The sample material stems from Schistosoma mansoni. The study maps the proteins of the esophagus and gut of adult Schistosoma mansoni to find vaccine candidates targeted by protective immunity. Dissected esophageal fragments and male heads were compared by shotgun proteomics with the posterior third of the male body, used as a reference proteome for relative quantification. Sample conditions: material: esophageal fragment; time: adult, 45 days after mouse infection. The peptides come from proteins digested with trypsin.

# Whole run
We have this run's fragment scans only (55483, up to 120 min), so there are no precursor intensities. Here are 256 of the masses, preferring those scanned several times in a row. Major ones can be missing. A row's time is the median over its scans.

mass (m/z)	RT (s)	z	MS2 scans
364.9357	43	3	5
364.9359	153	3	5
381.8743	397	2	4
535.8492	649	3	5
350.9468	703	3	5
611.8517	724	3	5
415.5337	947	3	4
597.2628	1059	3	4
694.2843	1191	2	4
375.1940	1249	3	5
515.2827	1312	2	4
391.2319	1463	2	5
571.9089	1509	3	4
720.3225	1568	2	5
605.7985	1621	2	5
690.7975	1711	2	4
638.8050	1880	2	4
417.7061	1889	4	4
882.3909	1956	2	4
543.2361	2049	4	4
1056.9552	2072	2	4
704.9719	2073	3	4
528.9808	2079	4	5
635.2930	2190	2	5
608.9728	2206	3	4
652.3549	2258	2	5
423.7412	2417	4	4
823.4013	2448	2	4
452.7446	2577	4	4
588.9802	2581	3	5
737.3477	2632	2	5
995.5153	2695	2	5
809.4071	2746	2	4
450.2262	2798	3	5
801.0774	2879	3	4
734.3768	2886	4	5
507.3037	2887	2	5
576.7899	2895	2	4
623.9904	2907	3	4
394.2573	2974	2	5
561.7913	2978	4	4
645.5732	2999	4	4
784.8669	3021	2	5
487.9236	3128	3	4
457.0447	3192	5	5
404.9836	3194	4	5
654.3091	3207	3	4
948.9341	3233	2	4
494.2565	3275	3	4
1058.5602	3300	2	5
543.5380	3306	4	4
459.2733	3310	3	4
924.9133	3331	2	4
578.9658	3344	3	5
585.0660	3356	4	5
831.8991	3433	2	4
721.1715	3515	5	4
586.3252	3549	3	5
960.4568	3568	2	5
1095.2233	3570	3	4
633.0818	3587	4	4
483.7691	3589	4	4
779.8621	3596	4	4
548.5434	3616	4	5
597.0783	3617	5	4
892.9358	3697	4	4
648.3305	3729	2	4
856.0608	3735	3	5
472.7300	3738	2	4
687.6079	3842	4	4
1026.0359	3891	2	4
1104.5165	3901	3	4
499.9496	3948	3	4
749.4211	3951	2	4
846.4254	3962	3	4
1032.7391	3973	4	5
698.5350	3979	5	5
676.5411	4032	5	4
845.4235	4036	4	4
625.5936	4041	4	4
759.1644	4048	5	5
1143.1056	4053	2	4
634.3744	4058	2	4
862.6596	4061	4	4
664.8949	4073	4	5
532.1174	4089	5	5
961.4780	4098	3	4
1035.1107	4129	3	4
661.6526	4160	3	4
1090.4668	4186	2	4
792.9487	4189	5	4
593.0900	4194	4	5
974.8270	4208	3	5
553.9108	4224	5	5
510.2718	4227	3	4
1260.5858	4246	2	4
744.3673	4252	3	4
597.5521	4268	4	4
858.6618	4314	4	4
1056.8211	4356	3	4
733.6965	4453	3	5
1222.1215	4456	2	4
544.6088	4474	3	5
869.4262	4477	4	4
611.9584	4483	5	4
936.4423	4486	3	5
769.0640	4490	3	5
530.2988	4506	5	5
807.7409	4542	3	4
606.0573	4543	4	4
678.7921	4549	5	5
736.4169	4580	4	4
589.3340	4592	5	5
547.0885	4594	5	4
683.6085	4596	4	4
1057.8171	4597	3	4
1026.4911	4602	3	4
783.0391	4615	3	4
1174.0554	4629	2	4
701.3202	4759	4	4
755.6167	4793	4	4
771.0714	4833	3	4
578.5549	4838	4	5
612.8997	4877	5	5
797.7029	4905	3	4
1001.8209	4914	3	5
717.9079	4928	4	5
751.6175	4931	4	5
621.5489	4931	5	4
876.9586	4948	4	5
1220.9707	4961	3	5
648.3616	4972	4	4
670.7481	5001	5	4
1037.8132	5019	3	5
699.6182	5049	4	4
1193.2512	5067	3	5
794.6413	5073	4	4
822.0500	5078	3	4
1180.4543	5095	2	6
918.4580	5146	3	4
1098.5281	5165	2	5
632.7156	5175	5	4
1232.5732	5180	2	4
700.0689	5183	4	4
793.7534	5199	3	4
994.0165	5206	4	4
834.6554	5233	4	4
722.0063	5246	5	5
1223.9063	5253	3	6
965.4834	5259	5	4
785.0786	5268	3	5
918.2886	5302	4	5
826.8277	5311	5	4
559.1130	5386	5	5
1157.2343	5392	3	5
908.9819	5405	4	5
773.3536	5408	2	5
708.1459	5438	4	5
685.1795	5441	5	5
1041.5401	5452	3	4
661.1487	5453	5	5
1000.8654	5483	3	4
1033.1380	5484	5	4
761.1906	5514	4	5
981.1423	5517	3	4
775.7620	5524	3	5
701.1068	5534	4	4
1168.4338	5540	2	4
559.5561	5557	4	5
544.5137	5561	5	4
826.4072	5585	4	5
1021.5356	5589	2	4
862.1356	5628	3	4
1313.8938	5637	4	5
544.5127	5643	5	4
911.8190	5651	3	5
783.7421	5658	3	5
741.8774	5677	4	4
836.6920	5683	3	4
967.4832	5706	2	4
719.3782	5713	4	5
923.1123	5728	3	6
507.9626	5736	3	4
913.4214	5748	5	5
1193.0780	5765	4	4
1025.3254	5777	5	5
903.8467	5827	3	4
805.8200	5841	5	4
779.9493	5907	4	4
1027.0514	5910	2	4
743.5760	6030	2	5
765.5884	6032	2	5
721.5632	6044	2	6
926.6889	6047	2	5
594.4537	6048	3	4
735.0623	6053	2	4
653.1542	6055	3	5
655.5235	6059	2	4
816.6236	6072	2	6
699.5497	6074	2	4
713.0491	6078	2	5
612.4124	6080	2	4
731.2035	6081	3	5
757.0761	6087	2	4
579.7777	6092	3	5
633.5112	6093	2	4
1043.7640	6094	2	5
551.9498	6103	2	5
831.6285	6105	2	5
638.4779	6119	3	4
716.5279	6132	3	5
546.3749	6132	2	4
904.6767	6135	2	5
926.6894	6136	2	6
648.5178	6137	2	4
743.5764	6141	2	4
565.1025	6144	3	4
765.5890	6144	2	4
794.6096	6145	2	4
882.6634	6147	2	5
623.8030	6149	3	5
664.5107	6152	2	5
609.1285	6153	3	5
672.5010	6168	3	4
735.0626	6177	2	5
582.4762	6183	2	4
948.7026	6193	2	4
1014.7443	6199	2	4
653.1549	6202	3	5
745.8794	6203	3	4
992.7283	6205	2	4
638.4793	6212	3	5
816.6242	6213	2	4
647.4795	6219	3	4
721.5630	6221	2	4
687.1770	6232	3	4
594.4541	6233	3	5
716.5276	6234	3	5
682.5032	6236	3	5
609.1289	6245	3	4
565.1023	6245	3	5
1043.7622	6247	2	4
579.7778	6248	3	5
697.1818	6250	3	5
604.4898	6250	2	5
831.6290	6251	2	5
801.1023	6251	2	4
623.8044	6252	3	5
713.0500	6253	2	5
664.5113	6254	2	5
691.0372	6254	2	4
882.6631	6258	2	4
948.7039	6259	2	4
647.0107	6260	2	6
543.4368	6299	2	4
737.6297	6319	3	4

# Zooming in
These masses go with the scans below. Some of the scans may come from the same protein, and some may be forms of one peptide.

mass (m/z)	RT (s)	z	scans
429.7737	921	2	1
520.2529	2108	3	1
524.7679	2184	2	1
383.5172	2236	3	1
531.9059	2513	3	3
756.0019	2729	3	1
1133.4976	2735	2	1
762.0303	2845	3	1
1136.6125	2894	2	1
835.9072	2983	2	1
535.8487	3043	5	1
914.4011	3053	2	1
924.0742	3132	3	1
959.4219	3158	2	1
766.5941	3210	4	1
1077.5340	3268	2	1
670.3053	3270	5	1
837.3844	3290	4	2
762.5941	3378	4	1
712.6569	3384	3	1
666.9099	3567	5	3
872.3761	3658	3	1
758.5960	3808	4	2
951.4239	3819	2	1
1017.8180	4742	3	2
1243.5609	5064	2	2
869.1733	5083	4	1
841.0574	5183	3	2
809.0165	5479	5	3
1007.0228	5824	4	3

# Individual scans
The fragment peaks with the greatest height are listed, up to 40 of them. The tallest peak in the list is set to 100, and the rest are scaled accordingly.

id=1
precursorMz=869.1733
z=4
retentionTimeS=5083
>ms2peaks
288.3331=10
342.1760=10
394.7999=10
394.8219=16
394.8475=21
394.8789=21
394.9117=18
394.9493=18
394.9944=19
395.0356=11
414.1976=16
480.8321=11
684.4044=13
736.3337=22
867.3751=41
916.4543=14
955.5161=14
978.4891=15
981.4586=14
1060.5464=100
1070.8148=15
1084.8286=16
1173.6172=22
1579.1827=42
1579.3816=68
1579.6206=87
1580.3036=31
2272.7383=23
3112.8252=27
Hits:
1. LAM(ox)QEFMILPTGASSFTEAMQIGTEVYHNLK (prob. 55%)
2. something else (prob. 45%)
Fragment annotation:
414.1976 → PTGAS internal
736.3337 → b6
867.3751 → b7
916.4543 → b8-64
1060.5464 → y9
1173.6172 → y10

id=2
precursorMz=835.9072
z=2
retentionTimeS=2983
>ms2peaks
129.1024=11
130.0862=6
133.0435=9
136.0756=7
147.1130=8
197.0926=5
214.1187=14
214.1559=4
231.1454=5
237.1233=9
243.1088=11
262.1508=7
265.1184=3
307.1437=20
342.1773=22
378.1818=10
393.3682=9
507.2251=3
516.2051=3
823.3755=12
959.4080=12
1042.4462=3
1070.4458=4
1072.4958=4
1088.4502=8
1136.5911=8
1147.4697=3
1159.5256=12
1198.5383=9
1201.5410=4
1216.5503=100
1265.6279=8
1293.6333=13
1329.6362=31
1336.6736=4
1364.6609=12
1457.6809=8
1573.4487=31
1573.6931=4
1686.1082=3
Hits:
1. VNQIGSLTESIEAC(cam)K, carrying a sodium ion in place of a proton (+21.982 Da) at an undetermined site (prob. 90%)
Fragment annotation:
129.1024 → y1-18
130.0862 → y1-17
133.0435 → imm(C(cam))
147.1130 → y1
197.0926 → b2-17
214.1187 → b2
243.1088 → NQ internal
307.1437 → y2
342.1773 → b3
378.1818 → y3
507.2251 → y4
959.4080 → y8
1072.4958 → y9
1159.5256 → y10
1198.5383 → y11-18
1216.5503 → y11
1265.6279 → a12
1293.6333 → b12
1329.6362 → y12
1336.6736 → a13
1364.6609 → b13
1457.6809 → y13

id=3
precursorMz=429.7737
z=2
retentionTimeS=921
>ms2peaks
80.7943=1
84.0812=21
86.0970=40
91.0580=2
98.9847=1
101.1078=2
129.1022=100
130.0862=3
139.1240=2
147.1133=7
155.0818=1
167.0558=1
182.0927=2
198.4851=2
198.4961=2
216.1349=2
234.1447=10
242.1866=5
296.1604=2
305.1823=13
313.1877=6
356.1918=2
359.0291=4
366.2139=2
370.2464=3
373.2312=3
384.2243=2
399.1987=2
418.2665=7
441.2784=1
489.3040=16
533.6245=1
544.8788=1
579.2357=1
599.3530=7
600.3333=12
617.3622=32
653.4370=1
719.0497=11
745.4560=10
Hits:
1. IKQAIASK (prob. 99%)
Fragment annotation:
84.0812 → imm(K-17)
86.0970 → imm(L/I)
101.1078 → imm(K)
129.1022 → y1-18
130.0862 → y1-17
147.1133 → y1
216.1349 → y2-18
234.1447 → y2
242.1866 → b2
305.1823 → y3
313.1877 → QAI internal
370.2464 → b3
373.2312 → y7^2+
384.2243 → QAIA internal
418.2665 → y4
441.2784 → b4
489.3040 → y5
599.3530 → y6-18
600.3333 → y6-17
617.3622 → y6
745.4560 → y7

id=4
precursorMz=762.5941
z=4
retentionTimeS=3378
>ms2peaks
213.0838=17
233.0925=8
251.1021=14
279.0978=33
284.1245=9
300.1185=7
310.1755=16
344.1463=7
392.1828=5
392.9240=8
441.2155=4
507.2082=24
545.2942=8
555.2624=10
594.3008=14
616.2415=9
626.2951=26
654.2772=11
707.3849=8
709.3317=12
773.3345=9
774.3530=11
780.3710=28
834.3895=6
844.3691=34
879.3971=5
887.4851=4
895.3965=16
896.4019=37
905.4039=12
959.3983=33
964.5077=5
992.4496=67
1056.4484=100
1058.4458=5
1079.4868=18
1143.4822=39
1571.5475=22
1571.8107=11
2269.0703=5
Hits:
1. YDLDFKNPHSAESTWLSPDAM(ox)ANMYK (prob. 99%)
Fragment annotation:
251.1021 → a2
279.0978 → b2
284.1245 → PDA internal
300.1185 → SPD internal
310.1755 → y2
344.1463 → DLD internal
392.1828 → b3
441.2155 → y3
507.2082 → b4
555.2624 → y4
616.2415 → PDAM(ox)AN internal
626.2951 → y5
654.2772 → b5
709.3317 → b12^2+
773.3345 → y6
780.3710 → y7-64
844.3691 → y7
879.3971 → b7-17
895.3965 → y8-64
896.4019 → b7
959.3983 → y8
992.4496 → y9-64
1056.4484 → y9
1079.4868 → y10-64
1143.4822 → y10

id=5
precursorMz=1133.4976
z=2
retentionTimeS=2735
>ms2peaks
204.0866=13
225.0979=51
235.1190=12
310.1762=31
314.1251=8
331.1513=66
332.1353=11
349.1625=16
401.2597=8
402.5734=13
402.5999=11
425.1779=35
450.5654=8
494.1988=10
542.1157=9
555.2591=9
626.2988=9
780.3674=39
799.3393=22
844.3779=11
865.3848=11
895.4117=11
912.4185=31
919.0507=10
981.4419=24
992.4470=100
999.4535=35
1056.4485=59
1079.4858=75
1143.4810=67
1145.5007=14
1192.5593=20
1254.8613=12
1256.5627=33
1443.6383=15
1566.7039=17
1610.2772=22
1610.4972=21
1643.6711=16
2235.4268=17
Relative to scan 4, this peptide measures about 781.37 Da lighter. The peaks in common include that scan's y2, y4, y5, y9 and y10.
Hits:
1. NPHSAESTWLSPDAM(ox)ANMYK (prob. 90%)
Fragment annotation:
310.1762 → y2
331.1513 → b3-18
332.1353 → b3-17
349.1625 → b3
425.1779 → HSAE internal
555.2591 → y4
626.2988 → y5
780.3674 → y7-64
992.4470 → y9-64
1056.4485 → y9
1079.4858 → y10-64
1143.4810 → y10
1192.5593 → y11-64
1256.5627 → y11

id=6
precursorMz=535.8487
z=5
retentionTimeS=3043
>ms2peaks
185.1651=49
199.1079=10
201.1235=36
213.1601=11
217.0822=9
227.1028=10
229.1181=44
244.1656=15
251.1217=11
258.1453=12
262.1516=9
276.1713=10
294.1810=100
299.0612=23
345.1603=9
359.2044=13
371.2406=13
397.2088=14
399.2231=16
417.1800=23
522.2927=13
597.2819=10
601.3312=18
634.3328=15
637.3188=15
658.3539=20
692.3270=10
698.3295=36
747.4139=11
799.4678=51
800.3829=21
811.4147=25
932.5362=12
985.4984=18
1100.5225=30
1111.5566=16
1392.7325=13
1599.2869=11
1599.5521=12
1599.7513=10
Hits:
1. VEIGMDC(cam)AASEFHKN(deam)GKYDLDFK (prob. 90%)
Fragment annotation:
201.1235 → a2
229.1181 → b2
276.1713 → y2-18
294.1810 → y2
399.2231 → b4
417.1800 → IGMD internal
522.2927 → y4
637.3188 → y5
800.3829 → y6
985.4984 → y8
1100.5225 → y9

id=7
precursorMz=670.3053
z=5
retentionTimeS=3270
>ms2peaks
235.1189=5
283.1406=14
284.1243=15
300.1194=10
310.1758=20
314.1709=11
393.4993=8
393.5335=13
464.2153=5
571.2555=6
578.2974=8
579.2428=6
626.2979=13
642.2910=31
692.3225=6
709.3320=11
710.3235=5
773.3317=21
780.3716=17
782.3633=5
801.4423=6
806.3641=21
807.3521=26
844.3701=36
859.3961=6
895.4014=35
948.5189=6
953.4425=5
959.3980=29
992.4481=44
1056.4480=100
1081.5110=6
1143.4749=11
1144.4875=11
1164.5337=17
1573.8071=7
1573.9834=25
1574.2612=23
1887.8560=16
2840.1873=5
Relative to scan 4, this peptide measures about 300.14 Da heavier. Recurring here: scan 4's y2, y5, y6, y7, y8, y9 and y10. Shifted by that mass, divided by the ion's charge: scan 4's b2 to 579.2428 (b5 here), b3 to 692.3225 (b6 here), b4 to 807.3521 (b7 here), b12^2+ to 859.3961 (b15^2+ here).
Hits:
1. N(deam)GKYDLDFKNPHSAESTWLSPDAM(ox)ANMYK (prob. 90%)
Fragment annotation:
235.1189 → PH internal
283.1406 → b3-18
284.1243 → b3-17
300.1194 → SPD internal
310.1758 → y2
464.2153 → b4
579.2428 → b5
626.2979 → y5
692.3225 → b6
709.3320 → y6-64
773.3317 → y6
780.3716 → y7-64
807.3521 → b7
844.3701 → y7
859.3961 → b15^2+
895.4014 → y8-64
953.4425 → b17^2+
959.3980 → y8
992.4481 → y9-64
1056.4480 → y9
1143.4749 → y10
1144.4875 → y10 iso1
1887.8560 → b17-18

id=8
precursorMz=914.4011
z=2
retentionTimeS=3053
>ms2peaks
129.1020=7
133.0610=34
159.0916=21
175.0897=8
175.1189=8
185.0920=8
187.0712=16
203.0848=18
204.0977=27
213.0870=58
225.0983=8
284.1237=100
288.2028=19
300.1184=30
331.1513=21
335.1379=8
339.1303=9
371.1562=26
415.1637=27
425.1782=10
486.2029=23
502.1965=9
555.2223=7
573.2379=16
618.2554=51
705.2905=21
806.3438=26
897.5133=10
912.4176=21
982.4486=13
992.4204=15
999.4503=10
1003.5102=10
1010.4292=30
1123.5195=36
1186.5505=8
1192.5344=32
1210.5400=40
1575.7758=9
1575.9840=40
Hits:
1. NPHSAESTWLSPDAMAN (prob. 90%)
Fragment annotation:
133.0610 → y1
159.0916 → imm(W)
175.0897 → AM-28 internal
185.0920 → SP internal
187.0712 → y2-17
203.0848 → AM internal
204.0977 → y2
213.0870 → PD internal
225.0983 → HS internal
284.1237 → PDA internal
300.1184 → SPD internal
331.1513 → b3-18
335.1379 → y3
371.1562 → SPDA internal
415.1637 → PDAM internal
425.1782 → HSAE internal
486.2029 → PDAMA internal
618.2554 → y6
705.2905 → y7
806.3438 → b8-18
992.4204 → b9-18
1010.4292 → b9
1123.5195 → b10
1192.5344 → y11
1210.5400 → b11

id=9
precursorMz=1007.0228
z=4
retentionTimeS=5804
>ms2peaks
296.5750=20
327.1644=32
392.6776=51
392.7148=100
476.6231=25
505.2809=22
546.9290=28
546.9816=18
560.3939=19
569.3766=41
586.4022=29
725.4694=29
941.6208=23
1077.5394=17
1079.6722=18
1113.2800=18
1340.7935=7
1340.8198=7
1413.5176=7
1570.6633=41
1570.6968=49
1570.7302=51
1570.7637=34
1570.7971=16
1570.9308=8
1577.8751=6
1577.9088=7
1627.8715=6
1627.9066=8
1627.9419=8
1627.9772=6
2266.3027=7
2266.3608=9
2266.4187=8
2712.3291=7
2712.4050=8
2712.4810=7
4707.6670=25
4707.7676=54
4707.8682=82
Hits:
1. LAMQEFMILPTGASSFTEAMQIGTEVYHNLKAVIKR (prob. 60%)
2. something else (prob. 40%)
Fragment annotation:
569.3766 → y5-17
586.4022 → y5
941.6208 → y8
1077.5394 → b9
1340.8198 → y11
1570.9308 → y13
1627.9419 → y14

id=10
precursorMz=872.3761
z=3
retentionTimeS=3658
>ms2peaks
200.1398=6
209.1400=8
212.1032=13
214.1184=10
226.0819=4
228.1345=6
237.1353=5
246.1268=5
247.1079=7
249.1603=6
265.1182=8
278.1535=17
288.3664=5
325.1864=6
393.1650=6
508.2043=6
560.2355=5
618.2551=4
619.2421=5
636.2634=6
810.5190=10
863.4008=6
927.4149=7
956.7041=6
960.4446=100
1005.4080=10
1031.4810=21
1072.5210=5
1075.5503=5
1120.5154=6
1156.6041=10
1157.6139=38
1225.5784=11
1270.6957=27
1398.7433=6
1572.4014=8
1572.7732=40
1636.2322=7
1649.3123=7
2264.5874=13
Hits:
1. EYGLDAC(cam)NVGDEGGFAPNIQDN(deam)MK (prob. 90%)
Fragment annotation:
265.1182 → a2
278.1535 → y2
325.1864 → PNI internal
508.2043 → y4
560.2355 → b5-18
618.2551 → y5-18
619.2421 → y5-17
636.2634 → y5
863.4008 → y7
960.4446 → y8
1005.4080 → b9-17
1031.4810 → y9

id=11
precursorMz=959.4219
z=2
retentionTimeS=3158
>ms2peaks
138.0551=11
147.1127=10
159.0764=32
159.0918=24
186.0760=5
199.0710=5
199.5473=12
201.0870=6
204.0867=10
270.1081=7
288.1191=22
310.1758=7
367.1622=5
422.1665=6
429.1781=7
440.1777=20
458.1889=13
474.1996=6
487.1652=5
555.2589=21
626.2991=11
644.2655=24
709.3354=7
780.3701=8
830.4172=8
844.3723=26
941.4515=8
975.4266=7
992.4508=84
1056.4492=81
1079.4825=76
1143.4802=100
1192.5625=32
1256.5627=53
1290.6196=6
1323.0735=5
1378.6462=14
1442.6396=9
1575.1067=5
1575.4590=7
Compared with scan 5, the neutral mass is about 348.15 Da lighter. The peaks in common include that scan's y2, y4, y5, y9, y10 and y11.
Hits:
1. SAESTWLSPDAM(ox)ANMYK (prob. 95%)
Fragment annotation:
147.1127 → y1
159.0764 → b2
159.0918 → imm(W)
201.0870 → AE internal
270.1081 → b3-18
288.1191 → b3
310.1758 → y2
458.1889 → b5-18
555.2589 → y4
626.2991 → y5
644.2655 → b6-18
709.3354 → y6-64
780.3701 → y7-64
844.3723 → y7
992.4508 → y9-64
1056.4492 → y9
1079.4825 → y10-64
1143.4802 → y10
1192.5625 → y11-64
1256.5627 → y11
1378.6462 → y12-64
1442.6396 → y12

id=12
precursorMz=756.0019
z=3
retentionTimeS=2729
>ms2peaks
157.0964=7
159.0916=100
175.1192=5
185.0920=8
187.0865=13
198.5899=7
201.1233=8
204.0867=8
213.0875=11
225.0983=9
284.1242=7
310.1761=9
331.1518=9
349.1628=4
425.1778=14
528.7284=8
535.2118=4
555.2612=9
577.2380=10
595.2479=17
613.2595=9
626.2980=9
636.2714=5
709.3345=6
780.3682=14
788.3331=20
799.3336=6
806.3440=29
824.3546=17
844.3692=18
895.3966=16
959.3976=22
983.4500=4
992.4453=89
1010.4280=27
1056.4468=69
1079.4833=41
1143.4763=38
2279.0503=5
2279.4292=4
The same neutral mass as scan 5, at another charge and at about the same time. Recurring here: scan 5's b3, y2, y4, y5, y9 and y10.
Hits:
1. NPHSAESTWLSPDAM(ox)ANMYK (prob. 99%)
Fragment annotation:
157.0964 → SP-28 internal
159.0916 → imm(W)
185.0920 → SP internal
201.1233 → LS internal
213.0875 → PD internal
225.0983 → HS internal
284.1242 → PDA internal
310.1761 → y2
331.1518 → b3-18
349.1628 → b3
425.1778 → HSAE internal
528.7284 → y9^2+
555.2612 → y4
626.2980 → y5
636.2714 → b6
709.3345 → y6-64
780.3682 → y7-64
806.3440 → b8-18
824.3546 → b8
844.3692 → y7
895.3966 → y8-64
959.3976 → y8
992.4453 → y9-64
1010.4280 → b9
1056.4468 → y9
1079.4833 → y10-64
1143.4763 → y10

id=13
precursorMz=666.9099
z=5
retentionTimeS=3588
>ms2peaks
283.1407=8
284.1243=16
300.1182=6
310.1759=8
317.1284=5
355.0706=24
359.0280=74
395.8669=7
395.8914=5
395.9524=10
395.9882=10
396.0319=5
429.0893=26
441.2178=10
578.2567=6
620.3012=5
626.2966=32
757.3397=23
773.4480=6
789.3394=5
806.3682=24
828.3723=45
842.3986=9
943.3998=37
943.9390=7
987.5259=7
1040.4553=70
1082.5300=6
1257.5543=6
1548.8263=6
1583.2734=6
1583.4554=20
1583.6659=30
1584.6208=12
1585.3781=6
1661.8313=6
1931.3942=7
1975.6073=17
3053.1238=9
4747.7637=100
Compared with scan 4, the neutral mass is about 283.17 Da heavier. Recurring here: that scan's y2, y3 and y5.
Hits:
1. NGKYDLDFKNPHSAESTWLSPDAMANMYK (prob. 90%)
Fragment annotation:
283.1407 → b3-17
284.1243 → PDA internal
300.1182 → SPD internal
310.1759 → y2
317.1284 → MAN internal
441.2178 → y3
578.2567 → b5
626.2966 → y5
757.3397 → y6
789.3394 → b7-17
806.3682 → b7
828.3723 → y7
842.3986 → y22^3+
943.3998 → y8
943.9390 → b17-18^2+
1040.4553 → y9

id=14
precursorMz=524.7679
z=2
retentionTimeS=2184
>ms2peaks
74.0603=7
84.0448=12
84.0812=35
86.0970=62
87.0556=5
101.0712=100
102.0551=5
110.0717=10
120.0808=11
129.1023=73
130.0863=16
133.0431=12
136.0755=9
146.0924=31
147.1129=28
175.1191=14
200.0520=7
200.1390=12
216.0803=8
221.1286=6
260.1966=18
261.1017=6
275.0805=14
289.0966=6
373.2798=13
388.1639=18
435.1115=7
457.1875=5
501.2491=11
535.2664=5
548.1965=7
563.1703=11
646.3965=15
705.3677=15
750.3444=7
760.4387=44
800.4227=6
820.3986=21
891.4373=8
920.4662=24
Hits:
1. (cam)-AC(cam)NC(cam)LLLK (prob. 90%)
Fragment annotation:
84.0812 → imm(K-17)
86.0970 → imm(L/I)
87.0556 → imm(N)
101.0712 → a1
129.1023 → y1-18
130.0863 → y1-17
133.0431 → imm(C(cam))
147.1129 → y1
260.1966 → y2
261.1017 → a2
275.0805 → C(cam)N internal
289.0966 → b2
373.2798 → y3
388.1639 → NC(cam)L internal
435.1115 → C(cam)NC(cam) internal
501.2491 → NC(cam)LL internal
548.1965 → C(cam)NC(cam)L internal
563.1703 → b4
646.3965 → y5
760.4387 → y6
920.4662 → y7

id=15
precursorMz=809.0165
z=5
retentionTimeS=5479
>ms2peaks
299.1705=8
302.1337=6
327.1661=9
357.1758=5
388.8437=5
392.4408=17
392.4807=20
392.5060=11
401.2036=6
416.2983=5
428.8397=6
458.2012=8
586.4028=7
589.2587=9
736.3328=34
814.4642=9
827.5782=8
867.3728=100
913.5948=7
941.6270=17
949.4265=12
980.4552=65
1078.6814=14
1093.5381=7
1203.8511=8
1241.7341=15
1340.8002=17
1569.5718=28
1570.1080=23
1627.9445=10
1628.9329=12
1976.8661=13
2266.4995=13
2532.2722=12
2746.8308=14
Hits:
1. LAM(ox)QEFMILPTGASSFTEAMQIGTEVYHNLKAVIKR (prob. 90%)
Fragment annotation:
299.1705 → QIG internal
302.1337 → TEA internal
327.1661 → PTGA internal
401.2036 → IGTE internal
416.2983 → y3
586.4028 → y5
589.2587 → b5
736.3328 → b6
814.4642 → y14^2+
827.5782 → y7
867.3728 → b7
941.6270 → y8
980.4552 → b8
1078.6814 → y9
1093.5381 → b9
1241.7341 → y10
1340.8002 → y11
1627.9445 → y14

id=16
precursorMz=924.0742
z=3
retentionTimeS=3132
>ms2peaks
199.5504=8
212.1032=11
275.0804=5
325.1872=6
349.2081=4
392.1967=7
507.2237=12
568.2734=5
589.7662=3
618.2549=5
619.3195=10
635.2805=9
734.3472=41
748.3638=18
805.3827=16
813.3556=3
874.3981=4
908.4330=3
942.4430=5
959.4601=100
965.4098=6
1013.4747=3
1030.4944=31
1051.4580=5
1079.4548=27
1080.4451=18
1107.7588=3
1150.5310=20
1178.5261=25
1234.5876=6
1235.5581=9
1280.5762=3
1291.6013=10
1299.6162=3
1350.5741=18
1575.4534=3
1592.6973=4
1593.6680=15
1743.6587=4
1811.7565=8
Hits:
1. REYGLDAC(cam)NVGDEGGFAPNIQDNMK (prob. 99%)
Fragment annotation:
212.1032 → PN internal
275.0804 → C(cam)N internal
325.1872 → PNI internal
392.1967 → y3
507.2237 → y4
568.2734 → PNIQD internal
589.7662 → b10^2+
618.2549 → y5-17
619.3195 → b5
635.2805 → y5
734.3472 → b6
748.3638 → y6
805.3827 → b7
942.4430 → y8-17
959.4601 → y8
965.4098 → b8
1013.4747 → y9-17
1030.4944 → y9
1051.4580 → a9
1079.4548 → b9
1150.5310 → a10
1178.5261 → b10
1234.5876 → y11
1235.5581 → b11
1291.6013 → y12
1350.5741 → b12
1592.6973 → y15
1593.6680 → b15
1811.7565 → b17

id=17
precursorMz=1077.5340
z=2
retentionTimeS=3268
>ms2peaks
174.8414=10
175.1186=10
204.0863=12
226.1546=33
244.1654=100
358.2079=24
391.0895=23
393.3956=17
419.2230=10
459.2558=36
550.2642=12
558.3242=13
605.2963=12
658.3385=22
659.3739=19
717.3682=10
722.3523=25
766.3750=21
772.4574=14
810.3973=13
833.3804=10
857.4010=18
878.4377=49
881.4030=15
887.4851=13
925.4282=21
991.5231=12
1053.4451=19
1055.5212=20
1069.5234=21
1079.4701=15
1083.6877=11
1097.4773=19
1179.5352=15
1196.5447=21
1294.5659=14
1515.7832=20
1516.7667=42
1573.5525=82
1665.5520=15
Hits:
1. LTSSTNIQIVGDDLTVTNPK + a calcium ion in place of two protons (+37.947 Da) (site open) (prob. 90%)
Fragment annotation:
226.1546 → y2-18
244.1654 → y2
358.2079 → y3
459.2558 → y4
558.3242 → y5
659.3739 → y6
772.4574 → y7
925.4282 → y8
1079.4701 → y10-18
1097.4773 → y10
1196.5447 → y11

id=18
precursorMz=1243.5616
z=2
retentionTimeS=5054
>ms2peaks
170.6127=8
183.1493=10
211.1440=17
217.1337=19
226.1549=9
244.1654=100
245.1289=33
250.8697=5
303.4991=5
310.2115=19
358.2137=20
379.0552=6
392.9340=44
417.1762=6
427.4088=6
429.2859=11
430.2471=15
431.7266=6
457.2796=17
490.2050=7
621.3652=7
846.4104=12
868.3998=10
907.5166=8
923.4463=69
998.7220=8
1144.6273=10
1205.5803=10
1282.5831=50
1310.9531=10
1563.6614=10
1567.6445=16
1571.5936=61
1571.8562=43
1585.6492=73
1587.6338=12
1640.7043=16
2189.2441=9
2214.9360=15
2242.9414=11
Hits:
1. FPIVSIEDPFDQDDWETWPK plus a sodium ion in place of a proton (+21.982 Da), site not determined (prob. 40%)
2. something else (prob. 60%)
Fragment annotation:
183.1493 → PI-28 internal
211.1440 → PI internal
217.1337 → a2
226.1549 → y2-18
244.1654 → y2
245.1289 → b2
310.2115 → PIV internal
358.2137 → b3
417.1762 → WET internal
429.2859 → a4
430.2471 → y3
457.2796 → b4
846.4104 → y6
923.4463 → b8
1282.5831 → b11
1563.6614 → y12
1640.7043 → b14
2242.9414 → b18

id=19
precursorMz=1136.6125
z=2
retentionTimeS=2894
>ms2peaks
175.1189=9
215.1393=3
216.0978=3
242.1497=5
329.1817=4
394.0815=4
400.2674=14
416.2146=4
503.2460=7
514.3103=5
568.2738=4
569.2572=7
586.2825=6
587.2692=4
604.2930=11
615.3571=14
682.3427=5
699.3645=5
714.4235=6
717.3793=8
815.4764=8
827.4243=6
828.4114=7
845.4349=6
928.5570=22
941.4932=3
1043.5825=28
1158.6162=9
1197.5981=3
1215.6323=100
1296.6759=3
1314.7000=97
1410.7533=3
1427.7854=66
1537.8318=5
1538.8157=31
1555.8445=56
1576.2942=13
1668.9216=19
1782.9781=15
Against scan 17, the neutral mass is about 118.16 Da heavier. Shifted by that mass: that scan's y8 to 1043.5825 (y9 here), y10 to 1215.6323 (y11 here), y11 to 1314.7000 (y12 here).
Hits:
1. LTSSTNIQIVGDDLTVTNPKR (prob. 99%)
Fragment annotation:
175.1189 → y1
215.1393 → b2
216.0978 → TN internal
242.1497 → IQ internal
329.1817 → TNI internal
400.2674 → y3
416.2146 → STNI internal
514.3103 → y4
586.2825 → b6-18
587.2692 → b6-17
604.2930 → b6
615.3571 → y5
699.3645 → b7-18
714.4235 → y6
717.3793 → b7
815.4764 → y7
827.4243 → b8-18
828.4114 → b8-17
845.4349 → b8
928.5570 → y8
941.4932 → b9-17
1043.5825 → y9
1158.6162 → y10
1215.6323 → y11
1314.7000 → y12
1410.7533 → y13-17
1427.7854 → y13
1537.8318 → y14-18
1538.8157 → y14-17
1555.8445 → y14
1668.9216 → y15
1782.9781 → y16

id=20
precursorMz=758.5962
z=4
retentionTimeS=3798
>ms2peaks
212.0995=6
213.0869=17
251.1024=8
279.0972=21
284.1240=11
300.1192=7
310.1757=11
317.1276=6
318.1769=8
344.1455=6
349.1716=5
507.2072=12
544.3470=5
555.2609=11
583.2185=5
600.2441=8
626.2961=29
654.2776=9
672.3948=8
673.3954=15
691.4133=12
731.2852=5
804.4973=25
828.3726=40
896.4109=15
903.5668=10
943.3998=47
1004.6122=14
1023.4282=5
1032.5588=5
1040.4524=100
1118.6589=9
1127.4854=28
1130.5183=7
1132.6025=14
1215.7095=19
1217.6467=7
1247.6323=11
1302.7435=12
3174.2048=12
Against scan 4, this peptide measures about 15.99 Da lighter. Recurring here: scan 4's b2, b4, b5, b7, y2, y4 and y5. Moved by the same mass: scan 4's y7 to 828.3726, y8 to 943.3998, y9 to 1040.4524, y10 to 1127.4854.
Hits:
1. YDLDFKNPHSAESTWLSPDAMANMYK (prob. 90%)
Fragment annotation:
213.0869 → PD internal
251.1024 → a2
279.0972 → b2
284.1240 → PDA internal
300.1192 → SPD internal
310.1757 → y2
317.1276 → MAN internal
344.1455 → DLD internal
507.2072 → b4
555.2609 → y4
600.2441 → PDAMAN internal
626.2961 → y5
654.2776 → b5
828.3726 → y7
896.4109 → b7
943.3998 → y8
1023.4282 → y9-17
1040.4524 → y9
1127.4854 → y10
1130.5183 → b9

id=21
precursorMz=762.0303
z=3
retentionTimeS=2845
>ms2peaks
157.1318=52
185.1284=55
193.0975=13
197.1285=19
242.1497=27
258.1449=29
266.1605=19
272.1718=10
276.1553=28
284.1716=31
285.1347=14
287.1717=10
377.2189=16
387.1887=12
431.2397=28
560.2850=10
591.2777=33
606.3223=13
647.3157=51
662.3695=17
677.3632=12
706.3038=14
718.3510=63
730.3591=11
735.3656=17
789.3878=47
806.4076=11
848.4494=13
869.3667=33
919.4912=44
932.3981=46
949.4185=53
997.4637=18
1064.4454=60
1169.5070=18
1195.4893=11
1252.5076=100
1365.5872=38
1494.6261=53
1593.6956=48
Hits:
1. IAGYTGKVEIGMDC(cam)AASEFHK (prob. 99%)
Fragment annotation:
157.1318 → a2
185.1284 → b2
242.1497 → b3
266.1605 → y2-18
284.1716 → y2
285.1347 → FH internal
287.1717 → TGK internal
431.2397 → y3
560.2850 → y4
647.3157 → y5
718.3510 → y6
789.3878 → y7
919.4912 → b9
932.3981 → y8-17
949.4185 → y8
1064.4454 → y9
1195.4893 → y10
1252.5076 → y11
1365.5872 → y12
1494.6261 → y13
1593.6956 → y14

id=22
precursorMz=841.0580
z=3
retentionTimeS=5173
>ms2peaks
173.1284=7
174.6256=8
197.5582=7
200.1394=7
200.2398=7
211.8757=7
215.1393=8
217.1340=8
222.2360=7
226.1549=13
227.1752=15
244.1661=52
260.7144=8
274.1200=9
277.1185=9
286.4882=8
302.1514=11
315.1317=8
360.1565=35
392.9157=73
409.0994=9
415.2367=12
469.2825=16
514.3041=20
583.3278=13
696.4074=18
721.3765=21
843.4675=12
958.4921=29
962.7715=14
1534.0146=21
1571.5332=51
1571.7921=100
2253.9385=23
Hits:
1. (cam)-FPIVSIEDPFDQDDWETWPK (prob. 35%)
2. something else (prob. 65%)
Fragment annotation:
226.1549 → y2-18
244.1661 → y2
302.1514 → b2
360.1565 → DPF internal
415.2367 → b3
514.3041 → b4
583.3278 → b5-18
696.4074 → b6-18
843.4675 → b7
958.4921 → b8

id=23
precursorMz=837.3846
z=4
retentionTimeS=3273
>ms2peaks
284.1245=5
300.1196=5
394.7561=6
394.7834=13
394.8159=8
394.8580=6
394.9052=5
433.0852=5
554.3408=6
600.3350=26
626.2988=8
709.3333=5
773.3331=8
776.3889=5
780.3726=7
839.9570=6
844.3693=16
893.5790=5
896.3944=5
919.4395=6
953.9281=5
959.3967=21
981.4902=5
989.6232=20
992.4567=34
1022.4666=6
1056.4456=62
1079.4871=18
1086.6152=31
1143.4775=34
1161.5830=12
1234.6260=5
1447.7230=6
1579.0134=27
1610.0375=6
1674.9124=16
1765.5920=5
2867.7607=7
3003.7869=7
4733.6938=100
Compared with scan 7, the neutral mass is about 0.98 Da lighter. Shared peaks include that scan's y5, y6, y7, y8, y9 and y10.
Hits:
1. NGKYDLDFKNPHSAESTWLSPDAM(ox)ANMYK (prob. 55%)
2. something else (prob. 45%)
Fragment annotation:
284.1245 → PDA internal
300.1196 → SPD internal
626.2988 → y5
709.3333 → y6-64
773.3331 → y6
780.3726 → y7-64
844.3693 → y7
959.3967 → y8
992.4567 → y9-64
1056.4456 → y9
1079.4871 → y10-64
1143.4775 → y10

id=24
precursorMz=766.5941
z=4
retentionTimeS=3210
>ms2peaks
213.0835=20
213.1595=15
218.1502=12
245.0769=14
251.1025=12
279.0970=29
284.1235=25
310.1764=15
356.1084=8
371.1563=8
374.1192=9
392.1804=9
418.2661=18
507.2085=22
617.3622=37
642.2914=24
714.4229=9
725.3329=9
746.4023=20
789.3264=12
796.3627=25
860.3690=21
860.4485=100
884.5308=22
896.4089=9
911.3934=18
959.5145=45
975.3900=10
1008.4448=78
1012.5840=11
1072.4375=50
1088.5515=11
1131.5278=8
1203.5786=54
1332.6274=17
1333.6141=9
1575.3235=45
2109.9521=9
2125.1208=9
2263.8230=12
Against scan 4, this peptide measures about 16.00 Da heavier. Recurring here: scan 4's b2, b3, b4, b7 and y2. Moved by the same mass: scan 4's y5 to 642.2914, y6 to 789.3264, y7 to 860.3690, y8 to 975.3900, y9 to 1072.4375.
Hits:
1. YDLDFKNPHSAESTWLSPDAM(ox)ANM(ox)YK (prob. 90%)
Fragment annotation:
251.1025 → a2
279.0970 → b2
284.1235 → PDA internal
310.1764 → y2
371.1563 → SPDA internal
392.1804 → b3
507.2085 → b4
642.2914 → y5
725.3329 → y6-64
789.3264 → y6
796.3627 → y7-64
860.3690 → y7
896.4089 → b7
911.3934 → y8-64
975.3900 → y8
1008.4448 → y9-64
1072.4375 → y9

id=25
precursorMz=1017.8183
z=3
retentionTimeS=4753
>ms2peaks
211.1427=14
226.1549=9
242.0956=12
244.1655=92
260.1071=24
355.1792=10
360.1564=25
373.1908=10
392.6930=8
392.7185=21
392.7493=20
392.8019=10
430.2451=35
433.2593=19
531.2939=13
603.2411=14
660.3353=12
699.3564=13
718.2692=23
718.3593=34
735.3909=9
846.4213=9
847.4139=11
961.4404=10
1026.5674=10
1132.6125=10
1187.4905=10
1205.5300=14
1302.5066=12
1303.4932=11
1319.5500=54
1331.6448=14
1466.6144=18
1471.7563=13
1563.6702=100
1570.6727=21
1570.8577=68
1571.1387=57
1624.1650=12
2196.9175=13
Hits:
1. QMISKFPIVSIEDPFDQDDWETWPK (prob. 99%)
Fragment annotation:
211.1427 → PI internal
226.1549 → y2-18
242.0956 → b2-18
244.1655 → y2
260.1071 → b2
355.1792 → b3-18
360.1564 → DPF internal
373.1908 → b3
430.2451 → y3
531.2939 → y4
603.2411 → PFDQD internal
660.3353 → y5
718.2692 → PFDQDD internal
718.3593 → b6-17
735.3909 → b6
846.4213 → y6
961.4404 → y7
1026.5674 → b9-18
1187.4905 → y9-17
1319.5500 → y10
1466.6144 → y11
1471.7563 → b13-17
1563.6702 → y12

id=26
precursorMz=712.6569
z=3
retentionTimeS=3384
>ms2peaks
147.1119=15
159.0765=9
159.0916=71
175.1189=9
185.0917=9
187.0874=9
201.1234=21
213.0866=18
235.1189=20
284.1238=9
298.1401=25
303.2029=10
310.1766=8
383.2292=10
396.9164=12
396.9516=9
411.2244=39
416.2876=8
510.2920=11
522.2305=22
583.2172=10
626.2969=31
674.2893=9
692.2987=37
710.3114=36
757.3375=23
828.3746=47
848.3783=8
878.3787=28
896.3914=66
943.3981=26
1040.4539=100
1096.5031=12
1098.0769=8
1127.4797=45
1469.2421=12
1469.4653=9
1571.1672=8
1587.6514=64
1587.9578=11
Compared with scan 20, the neutral mass is about 895.41 Da lighter. Shared peaks include scan 20's y2, y5, y7, y8, y9 and y10. Moved by the same mass: scan 20's b9 to 235.1189 (b2 here).
Hits:
1. PHSAESTWLSPDAMANMYK (prob. 99%)
Fragment annotation:
147.1119 → y1
159.0765 → SA internal
159.0916 → imm(W)
185.0917 → SP internal
201.1234 → LS internal
213.0866 → PD internal
235.1189 → b2
284.1238 → PDA internal
310.1766 → y2
522.2305 → b5
626.2969 → y5
692.2987 → b7-18
710.3114 → b7
757.3375 → y6
828.3746 → y7
848.3783 → b16^2+
878.3787 → b8-18
896.3914 → b8
943.3981 → y8
1040.4539 → y9
1096.5031 → b10
1127.4797 → y10

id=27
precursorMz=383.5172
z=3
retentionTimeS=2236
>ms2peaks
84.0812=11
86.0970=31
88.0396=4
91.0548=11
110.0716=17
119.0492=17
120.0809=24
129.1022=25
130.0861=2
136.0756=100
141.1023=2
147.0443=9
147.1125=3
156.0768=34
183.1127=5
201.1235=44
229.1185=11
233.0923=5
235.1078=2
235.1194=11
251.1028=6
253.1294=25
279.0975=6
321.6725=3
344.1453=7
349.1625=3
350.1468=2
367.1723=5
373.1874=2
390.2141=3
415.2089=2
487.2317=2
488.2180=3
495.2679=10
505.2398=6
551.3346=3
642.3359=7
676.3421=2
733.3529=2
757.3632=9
Hits:
1. YDLDFKNPH (prob. 99%)
Fragment annotation:
84.0812 → imm(K-17)
86.0970 → imm(L/I)
88.0396 → imm(D)
110.0716 → imm(H)
120.0809 → imm(F)
136.0756 → imm(Y)
156.0768 → y1
201.1235 → DL-28 internal
229.1185 → DL internal
235.1194 → y2-18
251.1028 → a2
253.1294 → y2
279.0975 → b2
321.6725 → y5^2+
344.1453 → DLD internal
349.1625 → y3-18
350.1468 → y3-17
367.1723 → y3
390.2141 → FKN internal
495.2679 → y4
505.2398 → DFKN internal
642.3359 → y5
757.3632 → y6

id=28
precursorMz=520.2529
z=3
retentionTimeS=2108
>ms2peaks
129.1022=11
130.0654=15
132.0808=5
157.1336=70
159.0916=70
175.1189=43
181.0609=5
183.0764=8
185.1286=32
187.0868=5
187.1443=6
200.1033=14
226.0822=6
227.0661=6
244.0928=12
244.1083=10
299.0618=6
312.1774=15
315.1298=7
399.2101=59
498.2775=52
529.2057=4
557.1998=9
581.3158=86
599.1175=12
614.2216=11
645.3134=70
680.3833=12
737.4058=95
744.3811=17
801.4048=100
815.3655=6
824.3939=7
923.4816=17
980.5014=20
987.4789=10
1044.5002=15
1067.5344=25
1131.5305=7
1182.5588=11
Hits:
1. LAQDSGWGVM(ox)VSHR (prob. 99%)
Fragment annotation:
157.1336 → a2
159.0916 → imm(W)
175.1189 → y1
185.1286 → b2
200.1033 → AQ internal
244.0928 → QD internal
244.1083 → GW internal
312.1774 → y2
315.1298 → AQD internal
399.2101 → y3
498.2775 → y4
581.3158 → y5-64
645.3134 → y5
680.3833 → y6-64
737.4058 → y7-64
744.3811 → y6
801.4048 → y7
815.3655 → b8
923.4816 → y8-64
980.5014 → y9-64
987.4789 → y8
1044.5002 → y9
1067.5344 → y10-64
1131.5305 → y10
1182.5588 → y11-64

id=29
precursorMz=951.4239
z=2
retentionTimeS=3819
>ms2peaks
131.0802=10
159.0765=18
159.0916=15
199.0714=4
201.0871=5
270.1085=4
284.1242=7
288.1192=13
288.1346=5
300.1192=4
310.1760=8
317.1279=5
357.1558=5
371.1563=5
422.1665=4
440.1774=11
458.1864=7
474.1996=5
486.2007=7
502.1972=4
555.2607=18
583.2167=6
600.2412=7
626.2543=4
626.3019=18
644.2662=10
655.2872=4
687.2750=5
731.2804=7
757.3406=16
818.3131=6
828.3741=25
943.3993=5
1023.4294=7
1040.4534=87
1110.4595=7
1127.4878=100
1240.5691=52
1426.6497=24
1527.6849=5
Against scan 11, this peptide measures about 16.00 Da lighter. Shared peaks include scan 11's b2, b3, y2, y4 and y5. Moved by the same mass: that scan's y7 to 828.3741, y9 to 1040.4534, y10 to 1127.4878, y11 to 1240.5691, y12 to 1426.6497.
Hits:
1. SAESTWLSPDAMANMYK (prob. 99%)
Fragment annotation:
131.0802 → a2
159.0765 → b2
159.0916 → imm(W)
201.0871 → AE internal
270.1085 → b3-18
284.1242 → PDA internal
288.1192 → b3
288.1346 → TW internal
300.1192 → SPD internal
310.1760 → y2
317.1279 → MAN internal
371.1563 → SPDA internal
458.1864 → b5-18
486.2007 → PDAMA internal
555.2607 → y4
600.2412 → PDAMAN internal
626.3019 → y5
644.2662 → b6-18
757.3406 → y6
828.3741 → y7
943.3993 → y8
1023.4294 → y9-17
1040.4534 → y9
1110.4595 → y10-17
1127.4878 → y10
1240.5691 → y11
1426.6497 → y12
1527.6849 → y13

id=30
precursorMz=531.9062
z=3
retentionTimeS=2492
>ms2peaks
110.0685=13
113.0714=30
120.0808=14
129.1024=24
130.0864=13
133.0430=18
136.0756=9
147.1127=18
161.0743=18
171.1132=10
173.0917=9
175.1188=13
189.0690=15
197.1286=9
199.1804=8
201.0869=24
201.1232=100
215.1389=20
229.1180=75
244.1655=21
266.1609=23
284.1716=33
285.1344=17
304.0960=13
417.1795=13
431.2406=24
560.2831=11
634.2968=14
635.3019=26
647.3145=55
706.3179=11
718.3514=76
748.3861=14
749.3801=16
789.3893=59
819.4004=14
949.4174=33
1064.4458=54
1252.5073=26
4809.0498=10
Relative to scan 21, the neutral mass is about 690.37 Da lighter. Shared peaks include scan 21's y3, y4, y5, y6, y7, y8, y9 and y11. Moved by the same mass: that scan's b9 to 229.1180 (b2 here).
Hits:
1. VEIGMDC(cam)AASEFHK (prob. 99%)
Fragment annotation:
120.0808 → imm(F)
129.1024 → y1-18
130.0864 → y1-17
133.0430 → imm(C(cam))
147.1127 → y1
161.0743 → GM-28 internal
171.1132 → IG internal
189.0690 → GM internal
201.1232 → a2
229.1180 → b2
266.1609 → y2-18
284.1716 → y2
285.1344 → FH internal
304.0960 → GMD internal
417.1795 → IGMD internal
431.2406 → y3
560.2831 → y4
647.3145 → y5
718.3514 → y6
789.3893 → y7
949.4174 → y8
1064.4458 → y9
1252.5073 → y11

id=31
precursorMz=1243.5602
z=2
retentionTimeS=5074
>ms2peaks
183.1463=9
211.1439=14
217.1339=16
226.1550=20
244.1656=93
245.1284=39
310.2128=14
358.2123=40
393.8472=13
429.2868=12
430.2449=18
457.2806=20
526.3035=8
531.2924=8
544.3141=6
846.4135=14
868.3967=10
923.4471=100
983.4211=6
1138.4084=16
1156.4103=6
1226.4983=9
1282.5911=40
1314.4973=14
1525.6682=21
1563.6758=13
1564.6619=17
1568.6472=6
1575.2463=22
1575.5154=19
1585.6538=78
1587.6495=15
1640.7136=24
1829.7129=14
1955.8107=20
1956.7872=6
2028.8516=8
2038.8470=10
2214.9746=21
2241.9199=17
Compared with scan 25, this peptide measures about 565.33 Da lighter. Recurring here: scan 25's y2, y3, y4, y6 and y12.
Hits:
1. FPIVSIEDPFDQDDWETWPK with a sodium ion in place of a proton (+21.982 Da); the site is not settled (prob. 90%)
Fragment annotation:
211.1439 → PI internal
217.1339 → a2
226.1550 → y2-18
244.1656 → y2
245.1284 → b2
310.2128 → PIV internal
358.2123 → b3
429.2868 → a4
430.2449 → y3
457.2806 → b4
526.3035 → b5-18
531.2924 → y4
544.3141 → b5
846.4135 → y6
923.4471 → b8
1282.5911 → b11
1525.6682 → b13
1563.6758 → y12
1640.7136 → b14
1829.7129 → y14

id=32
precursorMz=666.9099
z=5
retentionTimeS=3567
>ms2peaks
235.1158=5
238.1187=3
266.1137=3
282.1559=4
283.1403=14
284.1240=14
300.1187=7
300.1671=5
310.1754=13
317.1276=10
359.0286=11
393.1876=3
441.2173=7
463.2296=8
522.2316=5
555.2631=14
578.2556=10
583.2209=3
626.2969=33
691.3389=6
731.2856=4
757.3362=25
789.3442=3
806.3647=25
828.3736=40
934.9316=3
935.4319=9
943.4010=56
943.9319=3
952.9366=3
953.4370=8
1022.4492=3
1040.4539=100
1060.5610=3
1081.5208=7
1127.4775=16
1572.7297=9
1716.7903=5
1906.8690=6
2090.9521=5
Same precursor as scan 13 and at about the same time. Shared peaks include that scan's b7, y2, y3, y5, y6, y7, y8 and y9.
Hits:
1. NGKYDLDFKNPHSAESTWLSPDAMANMYK (prob. 99%)
Fragment annotation:
282.1559 → b3-18
283.1403 → b3-17
284.1240 → PDA internal
300.1187 → SPD internal
300.1671 → b3
310.1754 → y2
317.1276 → MAN internal
393.1876 → PHSA internal
441.2173 → y3
463.2296 → b4
522.2316 → PHSAE internal
555.2631 → y4
578.2556 → b5
626.2969 → y5
691.3389 → b6
757.3362 → y6
789.3442 → b7-17
806.3647 → b7
828.3736 → y7
935.4319 → b8-18
943.4010 → y8
943.9319 → b17-18^2+
952.9366 → b17^2+
953.4370 → b8
1022.4492 → y9-18
1040.4539 → y9
1081.5208 → b9
1127.4775 → y10
1716.7903 → b15
2090.9521 → b18

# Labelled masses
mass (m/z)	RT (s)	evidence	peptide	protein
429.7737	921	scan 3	IKQAIASK	ENO
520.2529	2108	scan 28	LAQDSGWGVM(ox)VSHR	ENO
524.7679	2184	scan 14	(cam)-AC(cam)NC(cam)LLLK	ENO
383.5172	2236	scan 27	YDLDFKNPH	ENO
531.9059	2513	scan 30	VEIGMDC(cam)AASEFHK	ENO
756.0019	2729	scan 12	NPHSAESTWLSPDAM(ox)ANMYK	ENO
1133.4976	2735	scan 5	NPHSAESTWLSPDAM(ox)ANMYK	ENO
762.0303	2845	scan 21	IAGYTGKVEIGMDC(cam)AASEFHK	ENO
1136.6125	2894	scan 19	LTSSTNIQIVGDDLTVTNPKR	ENO
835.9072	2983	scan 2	VNQIGSLTESIEAC(cam)K with a sodium ion in place of a proton (+21.982 Da) (unlocalised)	ENO
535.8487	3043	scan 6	VEIGMDC(cam)AASEFHKN(deam)GKYDLDFK	ENO
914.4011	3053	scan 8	NPHSAESTWLSPDAMAN	ENO
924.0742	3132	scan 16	REYGLDAC(cam)NVGDEGGFAPNIQDNMK	ENO
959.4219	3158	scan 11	SAESTWLSPDAM(ox)ANMYK	ENO
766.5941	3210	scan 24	YDLDFKNPHSAESTWLSPDAM(ox)ANM(ox)YK	ENO
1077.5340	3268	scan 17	LTSSTNIQIVGDDLTVTNPK + a calcium ion in place of two protons (+37.947 Da) (site open)	ENO
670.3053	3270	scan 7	N(deam)GKYDLDFKNPHSAESTWLSPDAM(ox)ANMYK	ENO
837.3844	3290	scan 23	NGKYDLDFKNPHSAESTWLSPDAM(ox)ANMYK (uncertain)	ENO, if the peptide is right
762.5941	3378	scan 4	YDLDFKNPHSAESTWLSPDAM(ox)ANMYK	ENO
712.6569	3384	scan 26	PHSAESTWLSPDAMANMYK	ENO
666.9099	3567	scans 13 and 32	NGKYDLDFKNPHSAESTWLSPDAMANMYK	ENO
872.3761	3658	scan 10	EYGLDAC(cam)NVGDEGGFAPNIQDN(deam)MK	ENO
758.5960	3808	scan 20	YDLDFKNPHSAESTWLSPDAMANMYK	ENO
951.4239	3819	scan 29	SAESTWLSPDAMANMYK	ENO
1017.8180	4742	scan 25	QMISKFPIVSIEDPFDQDDWETWPK	ENO
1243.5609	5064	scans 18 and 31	FPIVSIEDPFDQDDWETWPK + a sodium ion in place of a proton (+21.982 Da) (site open)	ENO
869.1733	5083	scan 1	LAM(ox)QEFMILPTGASSFTEAMQIGTEVYHNLK (uncertain)	ENO, if the peptide is right
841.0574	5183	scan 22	(cam)-FPIVSIEDPFDQDDWETWPK (only a guess)	ENO, if the peptide is right
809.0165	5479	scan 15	LAM(ox)QEFMILPTGASSFTEAMQIGTEVYHNLKAVIKR	ENO
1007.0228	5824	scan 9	LAMQEFMILPTGASSFTEAMQIGTEVYHNLKAVIKR (uncertain)	ENO, if the peptide is right

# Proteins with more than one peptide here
- Scans 2, 3, 4, 5, 6, 7, 8, 10, 11, 12, 13, 14, 15, 16, 17, 19, 20, 21, 24, 25, 26, 27, 28, 29, 30, 31 and 32: 21 peptides of Enolase (ENO, Q27877). These scans cover residues 163-222 and 233-373 of its 434 residues. Scans 1, 9, 18, 22 and 23 may belong here too.